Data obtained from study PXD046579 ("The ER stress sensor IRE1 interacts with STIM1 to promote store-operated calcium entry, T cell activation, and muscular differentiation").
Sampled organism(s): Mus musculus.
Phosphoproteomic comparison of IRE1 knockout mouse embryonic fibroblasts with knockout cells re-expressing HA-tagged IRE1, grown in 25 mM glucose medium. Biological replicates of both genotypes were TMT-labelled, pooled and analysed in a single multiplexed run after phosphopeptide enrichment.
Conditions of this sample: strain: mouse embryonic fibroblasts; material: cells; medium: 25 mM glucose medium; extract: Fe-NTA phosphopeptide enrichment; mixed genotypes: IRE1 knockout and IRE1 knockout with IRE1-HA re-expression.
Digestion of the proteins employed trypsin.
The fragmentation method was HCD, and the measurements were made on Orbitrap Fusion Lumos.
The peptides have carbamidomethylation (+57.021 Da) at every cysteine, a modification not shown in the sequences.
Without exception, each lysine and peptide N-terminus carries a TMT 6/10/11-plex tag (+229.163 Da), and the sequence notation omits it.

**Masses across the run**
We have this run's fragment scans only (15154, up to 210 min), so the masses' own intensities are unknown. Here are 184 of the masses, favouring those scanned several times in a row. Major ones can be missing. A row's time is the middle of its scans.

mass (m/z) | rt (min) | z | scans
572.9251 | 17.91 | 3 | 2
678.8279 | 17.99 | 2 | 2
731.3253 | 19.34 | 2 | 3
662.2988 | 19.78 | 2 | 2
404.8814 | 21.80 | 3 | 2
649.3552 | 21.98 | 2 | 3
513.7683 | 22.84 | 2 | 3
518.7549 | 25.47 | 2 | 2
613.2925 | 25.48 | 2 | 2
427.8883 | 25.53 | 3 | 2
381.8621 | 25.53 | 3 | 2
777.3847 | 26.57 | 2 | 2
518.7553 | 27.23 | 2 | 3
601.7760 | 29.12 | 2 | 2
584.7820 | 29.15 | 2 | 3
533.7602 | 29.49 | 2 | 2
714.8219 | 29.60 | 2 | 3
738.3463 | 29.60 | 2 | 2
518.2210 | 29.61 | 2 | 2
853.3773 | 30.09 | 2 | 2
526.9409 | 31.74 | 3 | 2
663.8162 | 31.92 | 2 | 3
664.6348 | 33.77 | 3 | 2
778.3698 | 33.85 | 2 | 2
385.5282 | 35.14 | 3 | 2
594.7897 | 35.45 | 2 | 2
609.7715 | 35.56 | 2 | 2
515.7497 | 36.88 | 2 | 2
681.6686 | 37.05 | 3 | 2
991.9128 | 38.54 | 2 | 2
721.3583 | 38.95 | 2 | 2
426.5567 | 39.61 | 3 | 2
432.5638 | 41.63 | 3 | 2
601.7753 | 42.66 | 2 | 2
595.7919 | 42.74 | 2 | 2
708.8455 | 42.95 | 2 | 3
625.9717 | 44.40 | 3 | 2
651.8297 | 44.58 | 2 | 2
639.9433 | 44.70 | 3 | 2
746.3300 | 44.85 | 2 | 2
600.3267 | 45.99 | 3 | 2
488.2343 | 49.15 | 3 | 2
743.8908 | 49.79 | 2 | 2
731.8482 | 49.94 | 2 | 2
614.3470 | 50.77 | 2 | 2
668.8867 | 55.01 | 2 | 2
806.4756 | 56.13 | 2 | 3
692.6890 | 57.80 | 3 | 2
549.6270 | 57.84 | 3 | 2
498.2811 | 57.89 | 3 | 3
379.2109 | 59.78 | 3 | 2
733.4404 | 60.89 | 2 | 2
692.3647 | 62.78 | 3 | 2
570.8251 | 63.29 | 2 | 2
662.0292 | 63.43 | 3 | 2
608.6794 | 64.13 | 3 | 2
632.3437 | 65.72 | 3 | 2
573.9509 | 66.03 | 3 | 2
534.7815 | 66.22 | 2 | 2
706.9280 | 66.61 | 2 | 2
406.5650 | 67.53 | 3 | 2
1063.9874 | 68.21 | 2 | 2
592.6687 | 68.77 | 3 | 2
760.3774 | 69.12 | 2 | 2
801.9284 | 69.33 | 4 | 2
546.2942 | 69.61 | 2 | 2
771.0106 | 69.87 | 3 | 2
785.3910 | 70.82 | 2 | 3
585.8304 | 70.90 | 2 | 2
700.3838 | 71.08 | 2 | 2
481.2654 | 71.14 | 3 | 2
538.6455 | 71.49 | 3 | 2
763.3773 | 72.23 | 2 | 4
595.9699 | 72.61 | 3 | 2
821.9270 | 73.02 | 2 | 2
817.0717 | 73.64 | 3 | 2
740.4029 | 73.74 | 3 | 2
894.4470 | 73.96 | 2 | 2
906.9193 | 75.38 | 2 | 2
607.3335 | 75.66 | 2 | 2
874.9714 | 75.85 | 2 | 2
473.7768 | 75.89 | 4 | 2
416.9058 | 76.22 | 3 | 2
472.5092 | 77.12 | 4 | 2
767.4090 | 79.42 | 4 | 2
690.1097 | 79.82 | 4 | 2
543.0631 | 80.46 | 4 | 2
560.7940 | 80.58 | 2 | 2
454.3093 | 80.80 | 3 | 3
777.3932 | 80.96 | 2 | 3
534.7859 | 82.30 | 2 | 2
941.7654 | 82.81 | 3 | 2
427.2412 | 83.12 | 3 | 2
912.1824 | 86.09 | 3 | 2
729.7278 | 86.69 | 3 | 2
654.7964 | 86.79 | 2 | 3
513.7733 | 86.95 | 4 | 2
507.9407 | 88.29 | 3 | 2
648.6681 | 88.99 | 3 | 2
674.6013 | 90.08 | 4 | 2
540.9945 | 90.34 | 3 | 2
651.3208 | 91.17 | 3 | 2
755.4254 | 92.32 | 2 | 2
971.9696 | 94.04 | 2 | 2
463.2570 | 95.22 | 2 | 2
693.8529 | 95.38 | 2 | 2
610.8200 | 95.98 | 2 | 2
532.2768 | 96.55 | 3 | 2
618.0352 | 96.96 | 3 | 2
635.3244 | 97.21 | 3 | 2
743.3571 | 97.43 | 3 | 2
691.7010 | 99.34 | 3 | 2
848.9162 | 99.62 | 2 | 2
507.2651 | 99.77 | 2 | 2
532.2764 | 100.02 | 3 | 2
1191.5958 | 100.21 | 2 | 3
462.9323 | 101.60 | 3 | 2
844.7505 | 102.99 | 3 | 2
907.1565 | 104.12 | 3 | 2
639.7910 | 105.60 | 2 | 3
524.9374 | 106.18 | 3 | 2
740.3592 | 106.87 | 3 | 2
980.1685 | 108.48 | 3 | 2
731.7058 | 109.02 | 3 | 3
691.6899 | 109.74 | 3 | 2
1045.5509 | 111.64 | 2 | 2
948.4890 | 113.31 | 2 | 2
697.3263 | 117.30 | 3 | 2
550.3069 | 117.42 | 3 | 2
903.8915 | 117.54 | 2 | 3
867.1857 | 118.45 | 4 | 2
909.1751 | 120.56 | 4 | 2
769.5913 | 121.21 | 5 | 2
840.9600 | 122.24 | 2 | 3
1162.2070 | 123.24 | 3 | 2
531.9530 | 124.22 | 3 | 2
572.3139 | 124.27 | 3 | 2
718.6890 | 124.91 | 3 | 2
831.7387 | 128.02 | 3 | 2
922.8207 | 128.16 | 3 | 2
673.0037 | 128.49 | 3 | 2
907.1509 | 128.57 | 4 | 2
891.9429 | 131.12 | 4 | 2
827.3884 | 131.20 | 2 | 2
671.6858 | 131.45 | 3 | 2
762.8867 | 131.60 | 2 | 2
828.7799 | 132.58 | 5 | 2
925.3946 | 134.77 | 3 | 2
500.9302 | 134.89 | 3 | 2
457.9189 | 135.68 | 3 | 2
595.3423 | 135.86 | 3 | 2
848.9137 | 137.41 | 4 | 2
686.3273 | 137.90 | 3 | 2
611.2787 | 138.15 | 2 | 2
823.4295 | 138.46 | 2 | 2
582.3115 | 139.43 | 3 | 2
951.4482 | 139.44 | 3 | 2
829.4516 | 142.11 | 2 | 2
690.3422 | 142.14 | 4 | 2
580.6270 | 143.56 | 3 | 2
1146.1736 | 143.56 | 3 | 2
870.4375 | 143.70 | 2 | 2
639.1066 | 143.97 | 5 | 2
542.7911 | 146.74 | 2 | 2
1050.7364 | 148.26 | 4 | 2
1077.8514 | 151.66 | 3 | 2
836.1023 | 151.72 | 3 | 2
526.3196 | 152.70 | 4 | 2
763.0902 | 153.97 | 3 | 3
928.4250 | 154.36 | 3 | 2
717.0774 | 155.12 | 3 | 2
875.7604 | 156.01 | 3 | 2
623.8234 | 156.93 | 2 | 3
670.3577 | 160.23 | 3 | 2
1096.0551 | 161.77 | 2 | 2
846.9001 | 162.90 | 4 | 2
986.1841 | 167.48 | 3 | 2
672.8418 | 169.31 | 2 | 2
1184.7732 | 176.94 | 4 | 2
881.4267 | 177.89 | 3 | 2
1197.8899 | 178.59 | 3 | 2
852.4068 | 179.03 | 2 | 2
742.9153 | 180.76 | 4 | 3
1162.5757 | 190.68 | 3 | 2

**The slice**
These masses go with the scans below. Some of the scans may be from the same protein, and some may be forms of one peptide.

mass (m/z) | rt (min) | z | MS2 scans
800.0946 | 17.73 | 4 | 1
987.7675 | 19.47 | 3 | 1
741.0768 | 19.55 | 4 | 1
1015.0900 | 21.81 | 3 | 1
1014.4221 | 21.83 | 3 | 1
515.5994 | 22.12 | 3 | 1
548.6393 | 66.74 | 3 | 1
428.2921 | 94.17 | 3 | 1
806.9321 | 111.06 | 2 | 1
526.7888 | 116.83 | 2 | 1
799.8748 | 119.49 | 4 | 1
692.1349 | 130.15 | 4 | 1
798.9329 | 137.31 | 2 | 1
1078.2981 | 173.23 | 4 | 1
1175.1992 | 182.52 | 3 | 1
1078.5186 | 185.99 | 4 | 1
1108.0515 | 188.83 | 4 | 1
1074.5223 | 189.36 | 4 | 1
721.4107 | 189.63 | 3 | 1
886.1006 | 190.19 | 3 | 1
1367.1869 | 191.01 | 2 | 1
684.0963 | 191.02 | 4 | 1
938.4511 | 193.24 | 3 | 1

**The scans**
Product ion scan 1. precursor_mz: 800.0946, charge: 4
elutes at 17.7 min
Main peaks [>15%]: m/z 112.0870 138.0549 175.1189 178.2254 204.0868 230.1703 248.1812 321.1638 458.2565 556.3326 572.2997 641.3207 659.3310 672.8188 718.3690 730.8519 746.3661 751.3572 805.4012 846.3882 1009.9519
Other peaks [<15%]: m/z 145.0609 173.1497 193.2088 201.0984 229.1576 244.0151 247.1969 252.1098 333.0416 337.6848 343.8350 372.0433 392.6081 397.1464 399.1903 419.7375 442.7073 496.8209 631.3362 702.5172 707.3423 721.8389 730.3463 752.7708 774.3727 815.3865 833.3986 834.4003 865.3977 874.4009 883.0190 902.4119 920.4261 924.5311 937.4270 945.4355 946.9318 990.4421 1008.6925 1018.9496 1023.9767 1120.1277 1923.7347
Identified fragments: 572.2997 = b5+ | 175.1189 = y1+ | 230.1703 = intact tag | 659.3310 = b6+ | 556.3326 = y5+ | 746.3661 = b7+ | 458.2565 = b4+ | 718.3690 = a7+ | 641.3207 = b6-H2O+ | 112.0870 = immonium R-NH3 | 805.4012 = a8+ | 730.8519 = y16-H3PO4++ isotope | 874.4009 = y20-H3PO4++ | 920.4261 = b9+ | 631.3362 = a6+ | 730.3463 = y16-H3PO4++ | 902.4119 = b9-H2O+ | 834.4003 = b8+ isotope | 833.3986 = b8+ | 815.3865 = b8-H2O+
Proposed sequence: GGGGNSSSSGSGSGSGSGSPSTGSSGSSSS(+79.97)PGARR
Confidence: 0.25
Not ruled out: GGGGNSSSSGSGSGSGSGSPS(+79.97)TGSSGSSSSPGARR (prob. 0.15); GGGGNSSSSGSGSGSGSGSPSTGS(+79.97)SGSSSSPGARR (prob. 0.10); GGGGNSSSSGSGSGSGSGSPSTGSS(+79.97)GSSSSPGARR (prob. 0.05)
Source protein: Aspartyl/asparaginyl beta-hydroxylase (Asph, Q8BSY0), if the peptide is right

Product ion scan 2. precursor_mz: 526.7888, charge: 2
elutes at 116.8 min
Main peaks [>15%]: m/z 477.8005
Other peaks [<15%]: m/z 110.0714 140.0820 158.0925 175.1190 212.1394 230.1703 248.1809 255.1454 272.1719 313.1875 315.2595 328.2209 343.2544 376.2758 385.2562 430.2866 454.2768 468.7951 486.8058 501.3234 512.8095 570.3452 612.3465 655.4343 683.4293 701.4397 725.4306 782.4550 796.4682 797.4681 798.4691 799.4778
Identified fragments: 477.8005 = prec-H3PO4++ | 683.4293 = b5-H3PO4+ | 230.1703 = intact tag | 255.1454 = y2-NH3+ | 612.3465 = y6-H3PO4+ | 175.1190 = y1+ | 570.3452 = b4-H3PO4+ | 343.2544 = b1+ | 272.1719 = y2+ | 315.2595 = a1+ | 430.2866 = b2+ | 501.3234 = b3+ | 385.2562 = y3+ | 158.0925 = y1-NH3+ | 454.2768 = y4-H3PO4+
Proposed sequence: ISAS(+79.97)LPR
Confidence: 0.99
Not ruled out: -
Source protein: LIM domain only 7 (Lmo7, A0AAQ4VMW3)

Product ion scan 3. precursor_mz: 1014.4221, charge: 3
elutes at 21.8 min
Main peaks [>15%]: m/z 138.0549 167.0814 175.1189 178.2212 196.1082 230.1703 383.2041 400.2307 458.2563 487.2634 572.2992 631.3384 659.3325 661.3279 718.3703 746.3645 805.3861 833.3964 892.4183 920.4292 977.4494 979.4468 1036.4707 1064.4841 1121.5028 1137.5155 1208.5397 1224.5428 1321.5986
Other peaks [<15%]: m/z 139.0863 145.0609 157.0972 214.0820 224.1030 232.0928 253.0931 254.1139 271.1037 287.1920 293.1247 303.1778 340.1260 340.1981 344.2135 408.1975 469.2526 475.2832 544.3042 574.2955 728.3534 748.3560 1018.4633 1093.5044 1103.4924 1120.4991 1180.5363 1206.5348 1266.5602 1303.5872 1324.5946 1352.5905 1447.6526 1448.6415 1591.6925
Identified fragments: 400.2307 = y4+ | 1036.4707 = y12+ | 572.2992 = b5+ | 892.4183 = y10+ | 1137.5155 = y13+ | 805.3861 = y9+ | 659.3325 = b6+ | 746.3645 = b7+ | 175.1189 = y1+ | 383.2041 = y4-NH3+ | 833.3964 = b8+ | 977.4494 = b10+ | 979.4468 = y11+ | 1064.4841 = b11+ | 1321.5986 = y15+ | 487.2634 = y5+ | 661.3279 = y7+ | 920.4292 = b9+ | 1121.5028 = b12+ | 1224.5428 = y14+ | 230.1703 = intact tag | 718.3703 = a7+ | 1208.5397 = b13+ | 458.2563 = b4+ | 631.3384 = a6+ | 287.1920 = b1+ | 544.3042 = a5+ | 574.2955 = y6+ | 1324.5946 = a15+ | 1180.5363 = a13+ | 748.3560 = y8+ | 728.3534 = b7-H2O+ | 1120.4991 = y13-NH3+ | 1352.5905 = b15+ | 1018.4633 = y12-H2O+ | 214.0820 = int. SSG-H2O | 303.1778 = y3+ | 1303.5872 = y15-H2O+ | 469.2526 = y5-H2O+ | 344.2135 = b2+ | 1103.4924 = b12-H2O+ | 1447.6526 = y17-H3PO4+ | 145.0609 = int. SG | 1093.5044 = a12+ | 232.0928 = int. SSG | 1206.5348 = y14-H2O+ | 1591.6925 = y19-H3PO4+
Proposed sequence: GGGGNSSSSGSGSGSGSGS(+79.97)PSTGSSGSSSSPGAR
Confidence: 0.85
Not ruled out: GGGGNSSSSGSGSGSGS(+79.97)GSPSTGSSGSSSSPGAR (prob. 0.10)
Source protein: Aspartyl/asparaginyl beta-hydroxylase (Asph, Q8BSY0)

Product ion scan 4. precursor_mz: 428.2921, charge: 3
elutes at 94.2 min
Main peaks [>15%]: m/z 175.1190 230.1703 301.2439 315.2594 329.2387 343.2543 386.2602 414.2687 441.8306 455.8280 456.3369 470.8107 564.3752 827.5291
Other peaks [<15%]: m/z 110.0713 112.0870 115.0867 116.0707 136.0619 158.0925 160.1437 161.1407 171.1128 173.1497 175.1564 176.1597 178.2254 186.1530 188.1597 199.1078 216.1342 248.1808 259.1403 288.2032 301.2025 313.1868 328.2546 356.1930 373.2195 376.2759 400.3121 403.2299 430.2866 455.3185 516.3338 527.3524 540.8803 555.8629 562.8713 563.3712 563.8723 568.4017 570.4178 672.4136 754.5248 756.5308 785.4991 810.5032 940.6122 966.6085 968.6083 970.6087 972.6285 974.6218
Identified fragments: 230.1703 = intact tag | 175.1190 = y1+ | 455.8280 = b4++ | 343.2543 = b1+ | 456.3369 = b2+ | 827.5291 = y5+ | 470.8107 = y6++ | 315.2594 = a1+ | 414.2687 = y5++ | 356.1930 = y3-NH3+ | 373.2195 = y3+ | 158.0925 = y1-NH3+ | 568.4017 = int. LPK | 259.1403 = y2-NH3+ | 810.5032 = y5-NH3+ | 940.6122 = y6+ | 112.0870 = immonium R-NH3
Proposed sequence: ILPKPTR
Confidence: 0.90
Not ruled out: -
Source protein: Small ribosomal subunit protein eS7 (Rps7, P62082)

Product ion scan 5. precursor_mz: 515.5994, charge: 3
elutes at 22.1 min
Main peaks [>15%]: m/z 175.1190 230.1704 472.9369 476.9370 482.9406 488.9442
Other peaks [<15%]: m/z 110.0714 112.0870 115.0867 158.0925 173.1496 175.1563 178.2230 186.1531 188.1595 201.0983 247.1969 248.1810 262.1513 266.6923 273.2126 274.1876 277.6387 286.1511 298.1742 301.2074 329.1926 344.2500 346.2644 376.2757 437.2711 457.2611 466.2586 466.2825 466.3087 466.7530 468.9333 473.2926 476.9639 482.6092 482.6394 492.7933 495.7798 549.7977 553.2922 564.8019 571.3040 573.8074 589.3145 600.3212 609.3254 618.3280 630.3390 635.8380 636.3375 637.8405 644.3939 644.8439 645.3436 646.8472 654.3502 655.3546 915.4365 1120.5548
Identified fragments: 482.9406 = prec-H3PO4+++ | 230.1704 = intact tag | 175.1190 = y1+ | 112.0870 = immonium R-NH3 | 266.6923 = y2++ | 571.3040 = b5-H3PO4+ | 273.2126 = a1+ | 573.8074 = y9-H3PO4++ | 158.0925 = y1-NH3+ | 495.7798 = y7++ | 457.2611 = b3-H3PO4+ | 301.2074 = b1+ | 644.3939 = y3-NH3+ | 915.4365 = b8-H3PO4+
Proposed sequence: ASS(+79.97)GGSQEKR
Confidence: 0.55
Not ruled out: AS(+79.97)SGGSQEKR (prob. 0.40)
Source protein: Lysine-specific demethylase 9 (Rsbn1, Q80T69)

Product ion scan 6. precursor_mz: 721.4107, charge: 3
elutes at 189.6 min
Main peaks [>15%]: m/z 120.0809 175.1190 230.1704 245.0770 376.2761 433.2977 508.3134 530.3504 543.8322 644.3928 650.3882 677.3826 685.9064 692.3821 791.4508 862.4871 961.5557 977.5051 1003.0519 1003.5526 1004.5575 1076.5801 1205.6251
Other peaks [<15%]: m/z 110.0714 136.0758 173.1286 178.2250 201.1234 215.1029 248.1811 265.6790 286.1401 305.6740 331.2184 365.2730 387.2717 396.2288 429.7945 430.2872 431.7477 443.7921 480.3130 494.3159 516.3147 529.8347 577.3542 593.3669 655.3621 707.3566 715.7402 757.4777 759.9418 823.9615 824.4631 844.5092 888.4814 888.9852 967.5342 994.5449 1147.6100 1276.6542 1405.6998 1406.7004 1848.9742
Identified fragments: 230.1704 = intact tag | 1076.5801 = y9+ | 650.3882 = b8++ | 175.1190 = y1+ | 543.8322 = b6++ | 508.3134 = b5++ | 685.9064 = b9++ | 120.0809 = immonium F | 977.5051 = y8+ | 593.3669 = b7++ | 443.7921 = b4++ | 824.4631 = b11++ isotope | 516.3147 = y4+ | 387.2717 = y3+ | 823.9615 = b11++ | 1276.6542 = y11+ | 888.9852 = b12++ isotope | 1147.6100 = y10+ | 715.7402 = prec-NH3+++ | 1406.7004 = y12+ isotope | 888.4814 = b12++ | 1405.6998 = y12+
Proposed sequence: GKIEEAVNAFEELVR
Confidence: 0.99
Not ruled out: -
Source protein: Aspartyl/asparaginyl beta-hydroxylase (Asph, Q8BSY0)
Likely also present: TVFDVAVDELSLNPGK, charge 3, m/z 721.41; its peaks: 376.2761 = y1+ | 430.2872 = b2+ | 433.2977 = y2+ | 530.3504 = y3+ | 577.3542 = b3+ | 644.3928 = y4+ | 692.3821 = b4+ | 757.4777 = y5+ | 791.4508 = b5+ | 844.5092 = y6+ | 862.4871 = b6+ | 961.5557 = b7+ | 1205.6251 = b9+

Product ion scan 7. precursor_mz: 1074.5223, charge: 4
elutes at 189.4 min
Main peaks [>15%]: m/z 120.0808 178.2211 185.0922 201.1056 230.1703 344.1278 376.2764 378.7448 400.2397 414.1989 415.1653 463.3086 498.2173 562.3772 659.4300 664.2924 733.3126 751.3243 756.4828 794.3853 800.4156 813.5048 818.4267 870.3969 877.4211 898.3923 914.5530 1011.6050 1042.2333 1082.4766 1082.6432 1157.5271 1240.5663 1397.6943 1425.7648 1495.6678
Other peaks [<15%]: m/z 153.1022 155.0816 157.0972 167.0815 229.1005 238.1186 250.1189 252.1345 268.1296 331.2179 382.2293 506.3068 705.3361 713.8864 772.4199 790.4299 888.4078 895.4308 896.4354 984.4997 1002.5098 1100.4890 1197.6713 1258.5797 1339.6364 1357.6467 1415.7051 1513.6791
Identified fragments: 756.4828 = y5+ | 1011.6050 = y8+ | 463.3086 = y2+ | 344.1278 = int. PMD | 659.4300 = y4+ | 898.3923 = b6-H2O+ | 813.5048 = y6+ | 400.2397 = b2-H3PO4+ | 1425.7648 = y12+ | 230.1703 = intact tag | 1082.4766 = b8-H2O+ | 376.2764 = y1+ | 378.7448 = y5++ | 1082.6432 = y9+ | 498.2173 = b2+ | 120.0808 = immonium F | 914.5530 = y7+ | 415.1653 = int. PMDA | 185.0922 = int. PS | 751.3243 = b5-H2O+ | 201.1056 = int. PM-CO | 562.3772 = y3+ | 664.2924 = b4-H2O+ | 1495.6678 = b12-H2O+ | 414.1989 = int. PSTQ | 818.4267 = b6-H3PO4+ | 167.0815 = int. PS-H2O | 506.3068 = y8++ | 155.0816 = int. PG | 1513.6791 = b12+ | 252.1345 = int. PPG | 157.0972 = int. PS-CO | 1197.6713 = y10+ | 1002.5098 = b8-H3PO4+ | 1100.4890 = b8+ | 229.1005 = int. PM | 1415.7051 = b12-H3PO4+ | 331.2179 = b1+
Proposed sequence: TS(+79.97)PSSFPSPSTQPPGPSWTATFDTVPMDAPTGPPVSK
Confidence: 0.90
Not ruled out: -
Source protein: Serine/threonine-protein phosphatase 6 regulatory subunit 1 (Ppp6r1, Q7TSI3)

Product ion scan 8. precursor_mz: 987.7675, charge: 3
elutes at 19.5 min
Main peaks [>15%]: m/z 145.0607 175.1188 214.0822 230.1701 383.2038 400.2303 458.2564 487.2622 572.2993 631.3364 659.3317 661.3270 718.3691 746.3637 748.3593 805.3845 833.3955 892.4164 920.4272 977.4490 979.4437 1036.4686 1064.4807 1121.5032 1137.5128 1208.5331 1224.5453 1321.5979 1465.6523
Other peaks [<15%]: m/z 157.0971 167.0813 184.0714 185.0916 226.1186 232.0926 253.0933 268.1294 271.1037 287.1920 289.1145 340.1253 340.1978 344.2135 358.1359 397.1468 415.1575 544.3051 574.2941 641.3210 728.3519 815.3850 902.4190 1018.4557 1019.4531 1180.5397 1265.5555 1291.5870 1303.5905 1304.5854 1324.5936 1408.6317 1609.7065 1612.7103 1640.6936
Against scan 3, the neutral mass is about 79.96 Da lighter. Recurring here: scan 3's y8+, y9+, y10+, y11+, y12+, y13+, y14+ and y15+.
Identified fragments: 1321.5979 = y15+ | 400.2303 = y4+ | 1036.4686 = y12+ | 572.2993 = b5+ | 746.3637 = b7+ | 892.4164 = y10+ | 383.2038 = y4-NH3+ | 833.3955 = b8+ | 805.3845 = y9+ | 659.3317 = b6+ | 1137.5128 = y13+ | 1064.4807 = b11+ | 487.2622 = y5+ | 175.1188 = y1+ | 977.4490 = b10+ | 1224.5453 = y14+ | 920.4272 = b9+ | 979.4437 = y11+ | 631.3364 = a6+ | 145.0607 = int. SG | 718.3691 = a7+ | 230.1701 = intact tag | 1208.5331 = b13+ | 748.3593 = y8+ | 214.0822 = int. SSG-H2O | 458.2564 = b4+ | 661.3270 = y7+ | 1465.6523 = y17+ | 1121.5032 = b12+ | 1180.5397 = a13+ | 574.2941 = y6+ | 1304.5854 = y15-H2O+ isotope | 157.0971 = int. SP-CO | 1609.7065 = y19+ | 185.0916 = int. SP | 271.1037 = int. NSS-H2O | 1303.5905 = y15-H2O+ | 344.2135 = b2+ | 1408.6317 = y16+ | 815.3850 = b8-H2O+ | 167.0813 = int. SP-H2O | 232.0926 = int. SSG | 289.1145 = int. NSS | 728.3519 = b7-H2O+ | 641.3210 = b6-H2O+ | 1019.4531 = y12-H2O+ isotope | 1018.4557 = y12-H2O+ | 1265.5555 = b14+ | 226.1186 = int. PGA | 544.3051 = a5+ | 1640.6936 = b19+ | 1612.7103 = a19+ | 902.4190 = b9-H2O+ | 287.1920 = b1+
Proposed sequence: GGGGNSSSSGSGSGSGSGSPSTGSSGSSSSPGAR
Confidence: 0.99
Not ruled out: -
Source protein: Aspartyl/asparaginyl beta-hydroxylase (Asph, Q8BSY0)

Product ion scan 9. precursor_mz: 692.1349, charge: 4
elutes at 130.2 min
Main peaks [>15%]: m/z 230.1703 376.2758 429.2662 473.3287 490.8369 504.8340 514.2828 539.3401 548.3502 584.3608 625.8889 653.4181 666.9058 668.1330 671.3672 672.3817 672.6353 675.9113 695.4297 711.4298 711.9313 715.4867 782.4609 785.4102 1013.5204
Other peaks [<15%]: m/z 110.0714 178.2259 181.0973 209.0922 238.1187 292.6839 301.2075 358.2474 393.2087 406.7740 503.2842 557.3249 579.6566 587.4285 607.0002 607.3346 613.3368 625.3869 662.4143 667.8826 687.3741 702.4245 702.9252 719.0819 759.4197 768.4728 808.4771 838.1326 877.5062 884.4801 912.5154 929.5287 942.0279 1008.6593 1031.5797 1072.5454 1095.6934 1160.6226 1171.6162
Identified fragments: 230.1703 = intact tag | 376.2758 = y1+ | 539.3401 = y2+ | 785.4102 = b5+ | 429.2662 = b2+ | 695.4297 = y4+ | 1013.5204 = b7+ | 782.4609 = y5+ | 671.3672 = b4+ | 557.3249 = b3+ | 301.2075 = b1+ | 110.0714 = immonium H | 503.2842 = b9+++ | 884.4801 = b6+ | 1160.6226 = y16-NH3++ | 808.4771 = y10++ | 929.5287 = y6+
Proposed sequence: AQQNNVEHKVETFSGVYK
Confidence: 0.99
Not ruled out: -
Source protein: Small ribosomal subunit protein eS7 (Rps7, P62082)

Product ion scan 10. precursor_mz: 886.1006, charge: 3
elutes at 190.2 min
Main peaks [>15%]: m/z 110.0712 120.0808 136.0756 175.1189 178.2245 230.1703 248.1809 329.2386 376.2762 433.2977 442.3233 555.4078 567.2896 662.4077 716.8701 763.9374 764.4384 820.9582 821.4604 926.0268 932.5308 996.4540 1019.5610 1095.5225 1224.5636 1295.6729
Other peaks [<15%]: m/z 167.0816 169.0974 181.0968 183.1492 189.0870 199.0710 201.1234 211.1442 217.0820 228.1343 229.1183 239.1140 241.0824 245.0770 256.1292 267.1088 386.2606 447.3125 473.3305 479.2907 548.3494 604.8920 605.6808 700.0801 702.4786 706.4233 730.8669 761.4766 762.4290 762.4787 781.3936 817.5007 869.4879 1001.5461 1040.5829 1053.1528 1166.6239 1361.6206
Identified fragments: 230.1703 = intact tag | 120.0808 = immonium F | 110.0712 = immonium H | 932.5308 = b6+ | 996.4540 = y8+ | 442.3233 = b2+ | 555.4078 = b3+ | 1095.5225 = y9+ | 1224.5636 = y10+ | 175.1189 = y1+ | 716.8701 = b10++ | 1295.6729 = b9+ | 567.2896 = y5+ | 1019.5610 = b7+ | 329.2386 = b1+ | 1166.6239 = b8+ | 817.5007 = b5+ | 1361.6206 = y11+ | 702.4786 = b4+ | 781.3936 = b11++ | 1001.5461 = b7-H2O+
Proposed sequence: VLIFDDSFEHEVWQDASSFR
Confidence: 0.99
Not ruled out: -
Source protein: Aspartyl/asparaginyl beta-hydroxylase (Asph, Q8BSY0)

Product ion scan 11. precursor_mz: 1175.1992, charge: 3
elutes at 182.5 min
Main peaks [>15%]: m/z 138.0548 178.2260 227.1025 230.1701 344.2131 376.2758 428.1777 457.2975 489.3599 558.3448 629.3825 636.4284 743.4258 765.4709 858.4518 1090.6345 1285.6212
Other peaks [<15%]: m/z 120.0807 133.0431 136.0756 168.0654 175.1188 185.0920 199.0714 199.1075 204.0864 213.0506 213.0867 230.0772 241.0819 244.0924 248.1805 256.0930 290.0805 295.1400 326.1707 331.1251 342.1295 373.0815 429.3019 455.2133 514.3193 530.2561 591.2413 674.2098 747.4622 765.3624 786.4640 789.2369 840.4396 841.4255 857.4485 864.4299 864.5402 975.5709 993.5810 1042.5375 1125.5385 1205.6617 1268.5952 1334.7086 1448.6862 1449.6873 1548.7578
Identified fragments: 858.4518 = b6+ | 1090.6345 = y7+ | 230.1701 = intact tag | 376.2758 = y1+ | 765.4709 = y4+ | 489.3599 = y2+ | 636.4284 = y3+ | 558.3448 = b3+ | 344.2131 = b1+ | 457.2975 = b2+ | 629.3825 = b4+ | 227.1025 = int. PE | 428.1777 = int. DPSQ | 1285.6212 = b10+ | 743.4258 = b5+ | 136.0756 = immonium Y | 199.1075 = int. PE-CO | 864.5402 = y5+ | 841.4255 = b6-NH3+ | 429.3019 = a2+ | 1205.6617 = y8+ | 120.0807 = immonium F | 1268.5952 = b10-NH3+ | 1449.6873 = b11+ isotope | 1042.5375 = b8+ | 290.0805 = int. CE | 342.1295 = int. EDP | 213.0867 = int. DP | 747.4622 = y4-H2O+ | 993.5810 = y6+ | 185.0920 = int. PS | 975.5709 = y6-H2O+ | 326.1707 = int. PEV | 1334.7086 = y9+ | 133.0431 = immonium C(cam) | 331.1251 = int. SQD | 1448.6862 = b11+ | 244.0924 = int. QD | 230.0772 = int. ND | 591.2413 = int. PSQDY | 455.2133 = int. PEVE | 840.4396 = b6-H2O+
Proposed sequence: NLTANDPSQDYVAS(+79.97)DCEEDPEVEFLK
Confidence: 0.95
Not ruled out: -
Source protein: Corepressor interacting with RBPJ 1 (Cir1, Q9DA19)

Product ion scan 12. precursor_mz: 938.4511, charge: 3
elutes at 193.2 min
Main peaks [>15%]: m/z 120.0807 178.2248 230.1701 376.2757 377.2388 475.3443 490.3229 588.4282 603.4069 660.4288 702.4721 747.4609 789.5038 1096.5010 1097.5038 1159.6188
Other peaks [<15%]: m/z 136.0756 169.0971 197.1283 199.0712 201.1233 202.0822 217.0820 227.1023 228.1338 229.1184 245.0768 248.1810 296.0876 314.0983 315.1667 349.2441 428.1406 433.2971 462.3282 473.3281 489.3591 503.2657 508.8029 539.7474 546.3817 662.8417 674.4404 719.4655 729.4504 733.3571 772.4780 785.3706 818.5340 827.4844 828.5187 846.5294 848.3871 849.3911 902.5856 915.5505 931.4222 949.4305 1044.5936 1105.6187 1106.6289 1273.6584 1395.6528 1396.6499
Identified fragments: 376.2757 = y1+ | 230.1701 = intact tag | 475.3443 = y2+ | 789.5038 = y5+ | 490.3229 = b2+ | 603.4069 = b3+ | 747.4609 = b5+ | 377.2388 = b1+ | 120.0807 = immonium F | 1159.6188 = b9-H3PO4+ | 660.4288 = b4+ | 702.4721 = y4+ | 588.4282 = y3+ | 902.5856 = y6+ | 729.4504 = b5-H2O+ | 1273.6584 = b10-H3PO4+ | 915.5505 = b7-H3PO4+ | 462.3282 = a2+ | 846.5294 = b6+ | 349.2441 = a1+ | 202.0822 = int. SN | 828.5187 = b6-H2O+ | 772.4780 = y5-NH3+ | 315.1667 = int. ISN | 245.0768 = int. ED | 719.4655 = a5+ | 1044.5936 = b8-H3PO4+ | 217.0820 = int. ED-CO | 818.5340 = a6+ | 201.1233 = int. IS | 228.1338 = int. NL
Proposed sequence: FIIGSVS(+79.97)EDNS(+79.97)EDEISNLVK
Confidence: 0.99
Not ruled out: -
Source protein: Acetyl-CoA carboxylase 1 (Acaca, Q5SWU9)

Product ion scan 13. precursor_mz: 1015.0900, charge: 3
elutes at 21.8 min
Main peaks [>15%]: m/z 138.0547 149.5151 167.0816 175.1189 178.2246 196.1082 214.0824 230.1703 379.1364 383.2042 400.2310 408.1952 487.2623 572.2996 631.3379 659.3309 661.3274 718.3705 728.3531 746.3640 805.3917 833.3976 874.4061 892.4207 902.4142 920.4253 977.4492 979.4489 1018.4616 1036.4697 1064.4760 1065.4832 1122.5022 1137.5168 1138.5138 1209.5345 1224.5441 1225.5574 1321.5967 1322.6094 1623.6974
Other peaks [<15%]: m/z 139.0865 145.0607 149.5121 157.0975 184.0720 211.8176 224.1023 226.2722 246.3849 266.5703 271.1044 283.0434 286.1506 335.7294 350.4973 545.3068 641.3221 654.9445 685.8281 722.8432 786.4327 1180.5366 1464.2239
Identified fragments: 400.2310 = y4+ | 1036.4697 = y12+ | 572.2996 = b5+ | 383.2042 = y4-NH3+ | 746.3640 = b7+ | 833.3976 = b8+ | 892.4207 = y10+ | 175.1189 = y1+ | 1138.5138 = y13+ isotope | 1322.6094 = y15+ isotope | 1137.5168 = y13+ | 659.3309 = b6+ | 230.1703 = intact tag | 1224.5441 = y14+ | 1225.5574 = y14+ isotope | 718.3705 = a7+ | 1321.5967 = y15+ | 920.4253 = b9+ | 631.3379 = a6+ | 487.2623 = y5+ | 1018.4616 = y12-H2O+ | 977.4492 = b10+ | 661.3274 = y7+ | 728.3531 = b7-H2O+ | 979.4489 = y11+ | 874.4061 = y10-H2O+ | 1065.4832 = b11+ isotope | 902.4142 = b9-H2O+ | 1064.4760 = b11+ | 286.1506 = y3-NH3+ | 641.3221 = b6-H2O+ | 145.0607 = int. SG
Proposed sequence: GGGGNSSSSGSGSGSGSGS(+79.97)PSTGSSGSSSSPGAR via the M+2 peak
Confidence: 0.55
Not ruled out: GGGGNSSSSGSGS(+79.97)GSGSGSPSTGSSGSSSSPGAR via the M+2 peak (prob. 0.20); GGGGNSSSSGSGSGS(+79.97)GSGSPSTGSSGSSSSPGAR via the M+2 peak (prob. 0.10); GGGGNSSSSGSGSGSGS(+79.97)GSPSTGSSGSSSSPGAR via the M+2 peak (prob. 0.10)
Source protein: Aspartyl/asparaginyl beta-hydroxylase (Asph, Q8BSY0)

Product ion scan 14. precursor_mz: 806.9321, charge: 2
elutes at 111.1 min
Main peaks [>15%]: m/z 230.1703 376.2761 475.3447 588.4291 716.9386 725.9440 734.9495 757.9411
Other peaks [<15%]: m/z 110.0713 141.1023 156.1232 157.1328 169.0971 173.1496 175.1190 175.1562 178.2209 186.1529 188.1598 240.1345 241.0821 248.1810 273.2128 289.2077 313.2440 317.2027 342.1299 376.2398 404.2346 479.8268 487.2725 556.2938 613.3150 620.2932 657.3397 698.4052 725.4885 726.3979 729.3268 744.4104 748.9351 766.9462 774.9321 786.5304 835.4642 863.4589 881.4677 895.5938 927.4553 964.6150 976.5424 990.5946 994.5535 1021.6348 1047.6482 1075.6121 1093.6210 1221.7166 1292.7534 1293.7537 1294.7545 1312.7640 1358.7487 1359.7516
Identified fragments: 230.1703 = intact tag | 376.2761 = y1+ | 757.9411 = prec-H3PO4++ | 475.3447 = y2+ | 588.4291 = y3+ | 725.4885 = y4+ | 110.0713 = immonium H | 404.2346 = b2+ | 317.2027 = b1+ | 895.5938 = y6+ | 774.9321 = prec-CH4SO++ | 376.2398 = a2+ | 620.2932 = b4-H3PO4+ | 964.6150 = y7-H3PO4+ | 487.2725 = b3-CH4SO+ | 927.4553 = b7-H3PO4+ | 289.2077 = a1+
Proposed sequence: SSM(+15.99)S(+79.97)GLHLVK
Confidence: 0.98
Not ruled out: -
Source protein: Acetyl-CoA carboxylase 1 (Acaca, Q5SWU9)

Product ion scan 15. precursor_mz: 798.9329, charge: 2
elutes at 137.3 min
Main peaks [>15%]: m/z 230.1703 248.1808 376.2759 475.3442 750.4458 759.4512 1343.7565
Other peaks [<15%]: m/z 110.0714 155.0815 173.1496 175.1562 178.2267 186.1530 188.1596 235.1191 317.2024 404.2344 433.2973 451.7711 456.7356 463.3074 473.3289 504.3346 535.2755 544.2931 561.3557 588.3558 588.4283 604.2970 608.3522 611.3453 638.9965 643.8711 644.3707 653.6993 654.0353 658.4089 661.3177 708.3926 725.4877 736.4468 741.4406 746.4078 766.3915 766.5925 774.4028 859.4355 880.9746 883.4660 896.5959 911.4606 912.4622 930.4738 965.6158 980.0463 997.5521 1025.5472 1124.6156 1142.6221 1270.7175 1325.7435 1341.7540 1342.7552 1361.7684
Against scan 14, this peptide measures about 16.00 Da lighter. Shared peaks include scan 14's b1+, b2+, y1+, y2+, y3+ and y4+.
Identified fragments: 230.1703 = intact tag | 376.2759 = y1+ | 475.3442 = y2+ | 110.0714 = immonium H | 911.4606 = b7-H3PO4+ | 588.4283 = y3+ | 725.4877 = y4+ | 774.4028 = b6-H3PO4+ | 404.2344 = b2+ | 317.2024 = b1+ | 604.2970 = b4-H3PO4+ | 661.3177 = b5-H3PO4+ | 535.2755 = b3+
Proposed sequence: SSMS(+79.97)GLHLVK
Confidence: 0.99
Not ruled out: -
Source protein: Acetyl-CoA carboxylase 1 (Acaca, Q5SWU9)

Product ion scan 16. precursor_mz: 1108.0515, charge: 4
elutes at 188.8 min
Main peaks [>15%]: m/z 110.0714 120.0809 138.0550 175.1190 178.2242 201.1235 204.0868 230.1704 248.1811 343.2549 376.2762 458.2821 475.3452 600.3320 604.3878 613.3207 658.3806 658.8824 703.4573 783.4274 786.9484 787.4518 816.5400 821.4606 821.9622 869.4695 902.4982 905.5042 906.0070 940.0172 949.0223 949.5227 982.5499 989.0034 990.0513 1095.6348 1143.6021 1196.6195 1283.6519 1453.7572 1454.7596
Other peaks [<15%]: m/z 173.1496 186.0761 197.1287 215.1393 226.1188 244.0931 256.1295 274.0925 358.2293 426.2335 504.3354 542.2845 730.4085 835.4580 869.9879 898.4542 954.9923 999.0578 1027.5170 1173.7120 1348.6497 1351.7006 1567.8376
Identified fragments: 230.1704 = intact tag | 821.9622 = b11-H3PO4++ isotope | 821.4606 = b11-H3PO4++ | 783.4274 = y7-CH4SO+ | 1283.6519 = y12-CH4SO+ | 458.2821 = b2+ | 906.0070 = b13-H3PO4++ isotope | 949.5227 = b14-H3PO4++ isotope | 1196.6195 = y11-CH4SO+ | 343.2549 = b1+ | 1454.7596 = y14-CH4SO+ isotope | 905.5042 = b13-H3PO4++ | 989.0034 = b14-H2O++ | 120.0809 = immonium F | 787.4518 = b10++ isotope | 949.0223 = b14-H3PO4++ | 175.1190 = y1+ | 1453.7572 = y14-CH4SO+ | 110.0714 = immonium H | 658.8824 = b7++ isotope | 658.3806 = b7++ | 613.3207 = y5-CH4SO+ | 786.9484 = b10++ | 898.4542 = y8-CH4SO+ | 542.2845 = y4-CH4SO+ | 730.4085 = b9++ | 869.9879 = b12-H3PO4++
Proposed sequence: LDLEEKEGSLS(+79.97)PASVSSDTLSDLGISGLQDGLAFHM(+15.99)R
Confidence: 0.90
Not ruled out: -
Source protein: Acetyl-CoA carboxylase 1 (Acaca, Q5SWU9)

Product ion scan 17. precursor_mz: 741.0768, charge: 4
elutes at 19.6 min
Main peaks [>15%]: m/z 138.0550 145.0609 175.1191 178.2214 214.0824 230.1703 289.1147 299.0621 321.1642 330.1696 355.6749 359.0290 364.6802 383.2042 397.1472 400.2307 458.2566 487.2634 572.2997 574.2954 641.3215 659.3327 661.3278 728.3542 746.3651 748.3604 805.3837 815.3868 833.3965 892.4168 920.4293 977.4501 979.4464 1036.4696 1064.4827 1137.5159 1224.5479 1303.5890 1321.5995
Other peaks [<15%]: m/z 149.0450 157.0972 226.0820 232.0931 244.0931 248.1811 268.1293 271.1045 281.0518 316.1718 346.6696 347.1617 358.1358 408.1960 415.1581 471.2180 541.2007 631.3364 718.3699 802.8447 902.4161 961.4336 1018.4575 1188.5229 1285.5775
Same neutral mass as scan 8, in a different charge state and at about the same time. Recurring here: scan 8's y8+, y9+, y10+, y11+, y12+, y13+, y14+ and y15+.
Identified fragments: 1036.4696 = y12+ | 805.3837 = y9+ | 572.2997 = b5+ | 746.3651 = b7+ | 400.2307 = y4+ | 659.3327 = b6+ | 1321.5995 = y15+ | 892.4168 = y10+ | 833.3965 = b8+ | 574.2954 = y6+ | 458.2566 = b4+ | 661.3278 = y7+ | 920.4293 = b9+ | 979.4464 = y11+ | 1137.5159 = y13+ | 1224.5479 = y14+ | 728.3542 = b7-H2O+ | 748.3604 = y8+ | 383.2042 = y4-NH3+ | 815.3868 = b8-H2O+ | 977.4501 = b10+ | 487.2634 = y5+ | 1303.5890 = y15-H2O+ | 214.0824 = int. SSG-H2O | 175.1191 = y1+ | 145.0609 = int. SG | 289.1147 = int. NSS | 641.3215 = b6-H2O+ | 1064.4827 = b11+ | 230.1703 = intact tag | 1018.4575 = y12-H2O+ | 718.3699 = a7+ | 631.3364 = a6+ | 232.0931 = int. SSG | 902.4161 = b9-H2O+ | 271.1045 = int. NSS-H2O | 961.4336 = y11-H2O+
Proposed sequence: GGGGNSSSSGSGSGSGSGSPSTGSSGSSSSPGAR
Confidence: 0.99
Not ruled out: -
Source protein: Aspartyl/asparaginyl beta-hydroxylase (Asph, Q8BSY0)

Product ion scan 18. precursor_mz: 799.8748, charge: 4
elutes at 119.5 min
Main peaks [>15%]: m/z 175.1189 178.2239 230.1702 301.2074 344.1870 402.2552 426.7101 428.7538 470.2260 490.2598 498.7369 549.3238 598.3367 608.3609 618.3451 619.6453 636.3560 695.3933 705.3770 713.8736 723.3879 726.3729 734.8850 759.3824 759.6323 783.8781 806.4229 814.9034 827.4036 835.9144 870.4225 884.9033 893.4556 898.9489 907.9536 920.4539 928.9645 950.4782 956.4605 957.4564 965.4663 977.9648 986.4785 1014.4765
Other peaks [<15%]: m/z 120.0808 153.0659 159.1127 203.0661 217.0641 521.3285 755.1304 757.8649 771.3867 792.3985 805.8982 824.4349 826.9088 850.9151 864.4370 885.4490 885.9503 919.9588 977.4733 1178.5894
Identified fragments: 636.3560 = b4+ | 723.3879 = b5+ | 705.3770 = b5-H2O+ | 549.3238 = b3+ | 1014.4765 = b8+ | 734.8850 = y14-H3PO4++ | 835.9144 = y16-H3PO4++ | 428.7538 = y7++ | 402.2552 = b2+ | 986.4785 = y19-H3PO4++ | 950.4782 = b8-CH4SO+ | 928.9645 = y18-H3PO4++ | 870.4225 = b6+ | 490.2598 = y4+ | 618.3451 = b4-H2O+ | 783.8781 = y14++ | 230.1702 = intact tag | 695.3933 = a5+ | 957.4564 = b7+ | 884.9033 = y16++ | 301.2074 = b1+ | 175.1189 = y1+ | 893.4556 = b7-CH4SO+ | 806.4229 = b6-CH4SO+ | 598.3367 = y11-H3PO4++ | 608.3609 = a4+ | 792.3985 = y15-H3PO4++ | 521.3285 = a3+ | 885.9503 = y17-H3PO4++ isotope | 1178.5894 = b10-CH4SO+ | 120.0808 = immonium F | 203.0661 = int. DS | 885.4490 = y17-H3PO4++
Proposed sequence: ATFSSM(+15.99)SGLDSVSDSGEGRGS(+79.97)PLREVSR
Confidence: 0.95
Not ruled out: -
Source protein: LIM domain only 7 (Lmo7, A0AAQ4VMW3)

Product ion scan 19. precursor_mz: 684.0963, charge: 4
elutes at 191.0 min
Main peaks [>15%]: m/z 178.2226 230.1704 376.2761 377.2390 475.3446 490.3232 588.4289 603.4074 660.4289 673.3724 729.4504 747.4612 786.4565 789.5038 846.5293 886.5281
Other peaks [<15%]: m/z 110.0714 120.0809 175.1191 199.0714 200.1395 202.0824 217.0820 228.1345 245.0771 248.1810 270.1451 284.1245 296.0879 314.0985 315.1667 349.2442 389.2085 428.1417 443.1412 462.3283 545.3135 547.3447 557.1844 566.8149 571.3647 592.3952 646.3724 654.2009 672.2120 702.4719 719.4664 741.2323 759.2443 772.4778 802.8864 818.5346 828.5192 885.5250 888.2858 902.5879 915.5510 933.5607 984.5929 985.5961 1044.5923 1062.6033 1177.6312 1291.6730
Relative to scan 12, the neutral mass is about 79.98 Da lighter. Recurring here: that scan's b5+, b6+, y1+, y2+, y3+, y4+, y5+ and y6+.
Identified fragments: 475.3446 = y2+ | 376.2761 = y1+ | 747.4612 = b5+ | 490.3232 = b2+ | 729.4504 = b5-H2O+ | 660.4289 = b4+ | 603.4074 = b3+ | 230.1704 = intact tag | 789.5038 = y5+ | 846.5293 = b6+ | 377.2390 = b1+ | 588.4289 = y3+ | 702.4719 = y4+ | 828.5192 = b6-H2O+ | 933.5607 = b7+ | 719.4664 = a5+ | 1062.6033 = b8+ | 1177.6312 = b9+ | 202.0824 = int. SN | 245.0771 = int. ED | 772.4778 = y5-NH3+ | 915.5510 = b7-H2O+ | 217.0820 = int. SE | 818.5346 = a6+ | 462.3283 = a2+ | 120.0809 = immonium F | 1291.6730 = b10+ | 902.5879 = y6+ | 200.1395 = int. NL-CO | 199.0714 = int. SE-H2O | 349.2442 = a1+ | 315.1667 = int. ISN | 228.1345 = int. NL | 1044.5923 = b8-H2O+
Proposed sequence: FIIGSVSEDNS(+79.97)EDEISNLVK
Confidence: 0.99
Not ruled out: -
Source protein: Acetyl-CoA carboxylase 1 (Acaca, Q5SWU9)

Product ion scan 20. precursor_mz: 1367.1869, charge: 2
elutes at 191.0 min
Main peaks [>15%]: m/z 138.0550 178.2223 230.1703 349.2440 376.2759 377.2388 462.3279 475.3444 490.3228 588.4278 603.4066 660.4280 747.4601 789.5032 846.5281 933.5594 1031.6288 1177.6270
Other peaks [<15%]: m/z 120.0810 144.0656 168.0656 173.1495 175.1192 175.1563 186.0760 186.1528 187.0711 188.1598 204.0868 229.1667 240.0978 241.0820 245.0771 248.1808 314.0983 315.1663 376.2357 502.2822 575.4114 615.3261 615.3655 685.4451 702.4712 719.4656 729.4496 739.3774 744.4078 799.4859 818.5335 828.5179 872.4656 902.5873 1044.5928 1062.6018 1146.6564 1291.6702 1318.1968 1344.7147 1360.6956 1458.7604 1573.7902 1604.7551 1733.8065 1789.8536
The same neutral mass as scan 19, at another charge and at about the same time. Shared peaks include that scan's b9+, b10+, y1+, y2+, y3+, y4+, y5+ and y6+.
Identified fragments: 230.1703 = intact tag | 377.2388 = b1+ | 490.3228 = b2+ | 376.2759 = y1+ | 747.4601 = b5+ | 603.4066 = b3+ | 789.5032 = y5+ | 349.2440 = a1+ | 462.3279 = a2+ | 660.4280 = b4+ | 475.3444 = y2+ | 1177.6270 = b9+ | 846.5281 = b6+ | 933.5594 = b7+ | 1031.6288 = y7+ | 588.4278 = y3+ | 702.4712 = y4+ | 902.5873 = y6+ | 719.4656 = a5+ | 1062.6018 = b8+ | 818.5335 = a6+ | 729.4496 = b5-H2O+ | 1458.7604 = y11-H3PO4+ | 828.5179 = b6-H2O+ | 1318.1968 = prec-H3PO4++ | 575.4114 = a3+ | 1146.6564 = y8+ | 1291.6702 = b10+ | 1344.7147 = y10-H3PO4+ | 1604.7551 = b13-H3PO4+ | 1733.8065 = b14-H3PO4+ | 245.0771 = int. ED | 685.4451 = y4-NH3+ | 315.1663 = int. ISN | 1360.6956 = b11-H3PO4+ | 1789.8536 = y14-H3PO4+ | 1573.7902 = y12-H3PO4+ | 120.0810 = immonium F | 1044.5928 = b8-H2O+
Proposed sequence: FIIGSVSEDNS(+79.97)EDEISNLVK
Confidence: 0.99
Not ruled out: -
Source protein: Acetyl-CoA carboxylase 1 (Acaca, Q5SWU9)

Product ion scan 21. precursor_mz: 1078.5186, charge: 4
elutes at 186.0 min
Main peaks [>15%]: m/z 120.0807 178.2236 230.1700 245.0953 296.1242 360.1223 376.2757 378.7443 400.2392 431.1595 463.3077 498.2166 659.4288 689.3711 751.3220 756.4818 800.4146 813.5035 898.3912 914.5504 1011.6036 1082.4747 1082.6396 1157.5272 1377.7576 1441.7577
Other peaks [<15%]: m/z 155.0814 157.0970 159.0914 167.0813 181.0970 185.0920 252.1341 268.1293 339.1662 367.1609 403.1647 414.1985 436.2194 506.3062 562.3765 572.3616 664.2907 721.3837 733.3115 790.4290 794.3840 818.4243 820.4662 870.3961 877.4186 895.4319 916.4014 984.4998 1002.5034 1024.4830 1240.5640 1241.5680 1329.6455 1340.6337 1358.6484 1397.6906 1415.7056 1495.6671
Relative to scan 7, this peptide measures about 15.99 Da heavier. Shared peaks include scan 7's y4+, y5+, y5++, y6+, y7+, y8+, y8++ and y9+. Shifted by that mass: scan 7's y12+ to 1441.7577.
Identified fragments: 1011.6036 = y8+ | 756.4818 = y5+ | 898.3912 = b6-H2O+ | 400.2392 = b2-H3PO4+ | 659.4288 = y4+ | 360.1223 = int. PM(+15.99)D | 813.5035 = y6+ | 230.1700 = intact tag | 463.3077 = y2+ | 376.2757 = y1+ | 431.1595 = int. PM(+15.99)DA | 1082.4747 = b8-H2O+ | 1377.7576 = y12-CH4SO+ | 378.7443 = y5++ | 1082.6396 = y9+ | 498.2166 = b2+ | 751.3220 = b5-H2O+ | 914.5504 = y7+ | 245.0953 = int. PM(+15.99) | 120.0807 = immonium F | 1441.7577 = y12+ | 664.2907 = b4-H2O+ | 252.1341 = int. PPG | 818.4243 = b6-H3PO4+ | 1495.6671 = b12-H2O+ | 414.1985 = int. PSTQ | 185.0920 = int. PS | 506.3062 = y8++ | 1415.7056 = b12-H3PO4+ | 155.0814 = int. PG | 436.2194 = int. PPGPS | 916.4014 = b6+ | 562.3765 = y3+ | 721.3837 = y12++ | 167.0813 = int. PS-H2O | 157.0970 = int. PS-CO | 339.1662 = int. PGPS | 159.0914 = immonium W | 1002.5034 = b8-H3PO4+
Proposed sequence: TS(+79.97)PSSFPSPSTQPPGPSWTATFDTVPM(+15.99)DAPTGPPVSK
Confidence: 0.75
Not ruled out: T(+79.97)SPSSFPSPSTQPPGPSWTATFDTVPM(+15.99)DAPTGPPVSK (prob. 0.10)
Source protein: Serine/threonine-protein phosphatase 6 regulatory subunit 1 (Ppp6r1, Q7TSI3)

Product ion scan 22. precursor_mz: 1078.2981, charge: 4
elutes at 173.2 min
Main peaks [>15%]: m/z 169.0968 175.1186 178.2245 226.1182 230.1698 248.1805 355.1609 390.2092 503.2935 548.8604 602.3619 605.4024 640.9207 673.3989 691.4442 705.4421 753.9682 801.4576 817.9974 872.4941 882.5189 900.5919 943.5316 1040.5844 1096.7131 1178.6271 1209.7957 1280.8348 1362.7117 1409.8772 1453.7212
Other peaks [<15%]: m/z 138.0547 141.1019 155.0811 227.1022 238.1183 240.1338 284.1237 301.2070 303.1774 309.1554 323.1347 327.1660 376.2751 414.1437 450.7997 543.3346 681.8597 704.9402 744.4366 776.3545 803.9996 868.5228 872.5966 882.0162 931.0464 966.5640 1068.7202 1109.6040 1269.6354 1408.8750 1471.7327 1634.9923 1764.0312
Identified fragments: 705.4421 = b9++ | 1409.8772 = b9+ | 1040.5844 = y11+ | 882.5189 = b12++ | 801.4576 = y8+ | 230.1698 = intact tag | 872.4941 = y9+ | 640.9207 = b8++ | 817.9974 = b11++ | 900.5919 = b4+ | 355.1609 = int. EPQ | 1453.7212 = y15-H3PO4+ | 605.4024 = b7++ | 503.2935 = y4+ | 1280.8348 = b8+ | 226.1182 = int. PQ | 390.2092 = y3+ | 175.1186 = y1+ | 1209.7957 = b7+ | 1096.7131 = b6+ | 673.3989 = y6+ | 548.8604 = b6++ | 602.3619 = y5+ | 943.5316 = y10+ | 753.9682 = b10++ | 169.0968 = int. PA | 240.1338 = int. PAA | 966.5640 = b14++ | 327.1660 = int. PAAS | 1764.0312 = b12+ | 227.1022 = int. EP | 872.5966 = a4+ | 301.2070 = b1+ | 744.4366 = y7+ | 155.0811 = int. GP | 284.1237 = int. GPE | 776.3545 = y15++ | 543.3346 = b3+ | 1109.6040 = y12-H3PO4+ | 450.7997 = b4++ | 303.1774 = y2+ | 1634.9923 = b11+ | 931.0464 = b13++ | 1068.7202 = a6+ | 141.1019 = int. PA-CO | 1269.6354 = y13-H3PO4+
Proposed sequence: ALEKPVLAEPQEPAASVDTAGPEPSCS(+79.97)PAAGAAVLSQR
Confidence: 0.98
Not ruled out: -
Source protein: Zinc finger CCHC domain-containing protein 8 (Zcchc8, Q9CYA6)

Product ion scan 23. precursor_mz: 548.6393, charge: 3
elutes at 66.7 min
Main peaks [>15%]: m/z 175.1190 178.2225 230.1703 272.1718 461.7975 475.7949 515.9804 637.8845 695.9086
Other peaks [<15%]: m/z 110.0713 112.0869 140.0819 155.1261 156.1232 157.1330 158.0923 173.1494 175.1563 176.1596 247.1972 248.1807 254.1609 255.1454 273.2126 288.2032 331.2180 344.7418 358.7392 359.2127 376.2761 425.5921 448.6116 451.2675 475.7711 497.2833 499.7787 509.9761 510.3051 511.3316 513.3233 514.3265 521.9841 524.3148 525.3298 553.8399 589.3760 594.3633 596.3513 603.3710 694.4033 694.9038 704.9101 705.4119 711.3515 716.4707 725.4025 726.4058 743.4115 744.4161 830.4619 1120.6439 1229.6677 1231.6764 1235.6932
Identified fragments: 515.9804 = prec-H3PO4+++ | 272.1718 = y2+ | 230.1703 = intact tag | 637.8845 = b8-H3PO4++ | 175.1190 = y1+ | 475.7949 = b4++ | 553.8399 = b6++ | 255.1454 = y2-NH3+ | 830.4619 = y8-H3PO4+ | 331.2180 = a1+ | 525.3298 = b5++ | 358.7392 = b2++ | 497.2833 = y5-H3PO4+ | 596.3513 = y6-H3PO4+ | 594.3633 = b7-H2O++ | 110.0713 = immonium H | 112.0869 = immonium R-NH3 | 716.4707 = b2+ | 603.3710 = b7++ | 254.1609 = y2-H2O+ | 158.0923 = y1-NH3+ | 359.2127 = b1+
Proposed sequence: EKPHVGVS(+79.97)PR
Confidence: 0.99
Not ruled out: -
Source protein: Lysine-specific demethylase 9 (Rsbn1, Q80T69)

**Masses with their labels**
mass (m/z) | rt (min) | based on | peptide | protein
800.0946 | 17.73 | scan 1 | GGGGNSSSSGSGSGSGSGSPSTGSSGSSSS(+79.97)PGARR (only a guess) | Asph, if the peptide is right
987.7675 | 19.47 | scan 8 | GGGGNSSSSGSGSGSGSGSPSTGSSGSSSSPGAR | Asph
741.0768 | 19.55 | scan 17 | GGGGNSSSSGSGSGSGSGSPSTGSSGSSSSPGAR | Asph
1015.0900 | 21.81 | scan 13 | GGGGNSSSSGSGSGSGSGS(+79.97)PSTGSSGSSSSPGAR via the M+2 peak (site uncertain) | Asph
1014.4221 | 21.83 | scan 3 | GGGGNSSSSGSGSGSGSGS(+79.97)PSTGSSGSSSSPGAR (site uncertain) | Asph
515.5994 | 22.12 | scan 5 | ASS(+79.97)GGSQEKR (site uncertain) | Rsbn1
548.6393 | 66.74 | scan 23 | EKPHVGVS(+79.97)PR | Rsbn1
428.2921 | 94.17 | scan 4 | ILPKPTR | Rps7
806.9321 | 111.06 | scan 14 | SSM(+15.99)S(+79.97)GLHLVK | Acaca
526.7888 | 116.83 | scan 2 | ISAS(+79.97)LPR | Lmo7
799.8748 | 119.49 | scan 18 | ATFSSM(+15.99)SGLDSVSDSGEGRGS(+79.97)PLREVSR | Lmo7
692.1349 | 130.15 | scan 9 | AQQNNVEHKVETFSGVYK | Rps7
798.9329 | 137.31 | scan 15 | SSMS(+79.97)GLHLVK | Acaca
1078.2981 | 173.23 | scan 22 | ALEKPVLAEPQEPAASVDTAGPEPSCS(+79.97)PAAGAAVLSQR | Zcchc8
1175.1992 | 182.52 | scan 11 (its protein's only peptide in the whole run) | NLTANDPSQDYVAS(+79.97)DCEEDPEVEFLK | Cir1 (rests on one peptide)
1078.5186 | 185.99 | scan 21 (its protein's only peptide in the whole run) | TS(+79.97)PSSFPSPSTQPPGPSWTATFDTVPM(+15.99)DAPTGPPVSK (site uncertain) | Ppp6r1 (rests on one peptide)
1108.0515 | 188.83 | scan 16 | LDLEEKEGSLS(+79.97)PASVSSDTLSDLGISGLQDGLAFHM(+15.99)R | Acaca
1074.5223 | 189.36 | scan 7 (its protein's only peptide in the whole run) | TS(+79.97)PSSFPSPSTQPPGPSWTATFDTVPMDAPTGPPVSK | Ppp6r1 (rests on one peptide)
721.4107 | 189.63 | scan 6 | GKIEEAVNAFEELVR | Asph
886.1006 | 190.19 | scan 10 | VLIFDDSFEHEVWQDASSFR | Asph
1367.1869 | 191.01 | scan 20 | FIIGSVSEDNS(+79.97)EDEISNLVK | Acaca
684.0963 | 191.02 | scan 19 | FIIGSVSEDNS(+79.97)EDEISNLVK | Acaca
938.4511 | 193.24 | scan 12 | FIIGSVS(+79.97)EDNS(+79.97)EDEISNLVK | Acaca

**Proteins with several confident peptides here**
- Scans 2 and 18: 2 peptides of LIM domain only 7 (Lmo7, A0AAQ4VMW3). These scans cover residues 887-893 and 1000-1027 of its 1713 residues.
- Scans 3, 6, 8, 10, 13 and 17: 3 peptides of Aspartyl/asparaginyl beta-hydroxylase (Asph, Q8BSY0). These scans cover residues 9-42, 338-352 and 699-718 of its 741 residues. Scan 1 may belong here too.
- Scans 4 and 9: 2 peptides of Small ribosomal subunit protein eS7 (Rps7, P62082). These scans cover residues 100-106 and 161-178 of its 194 residues.
- Scans 5 and 23: 2 peptides of Lysine-specific demethylase 9 (Rsbn1, Q80T69). These scans cover residues 73-82 and 90-99 of its 795 residues.
- Scans 12, 14, 15, 16, 19 and 20: 3 peptides of Acetyl-CoA carboxylase 1 (Acaca, Q5SWU9). These scans cover residues 19-85 of its 2345 residues.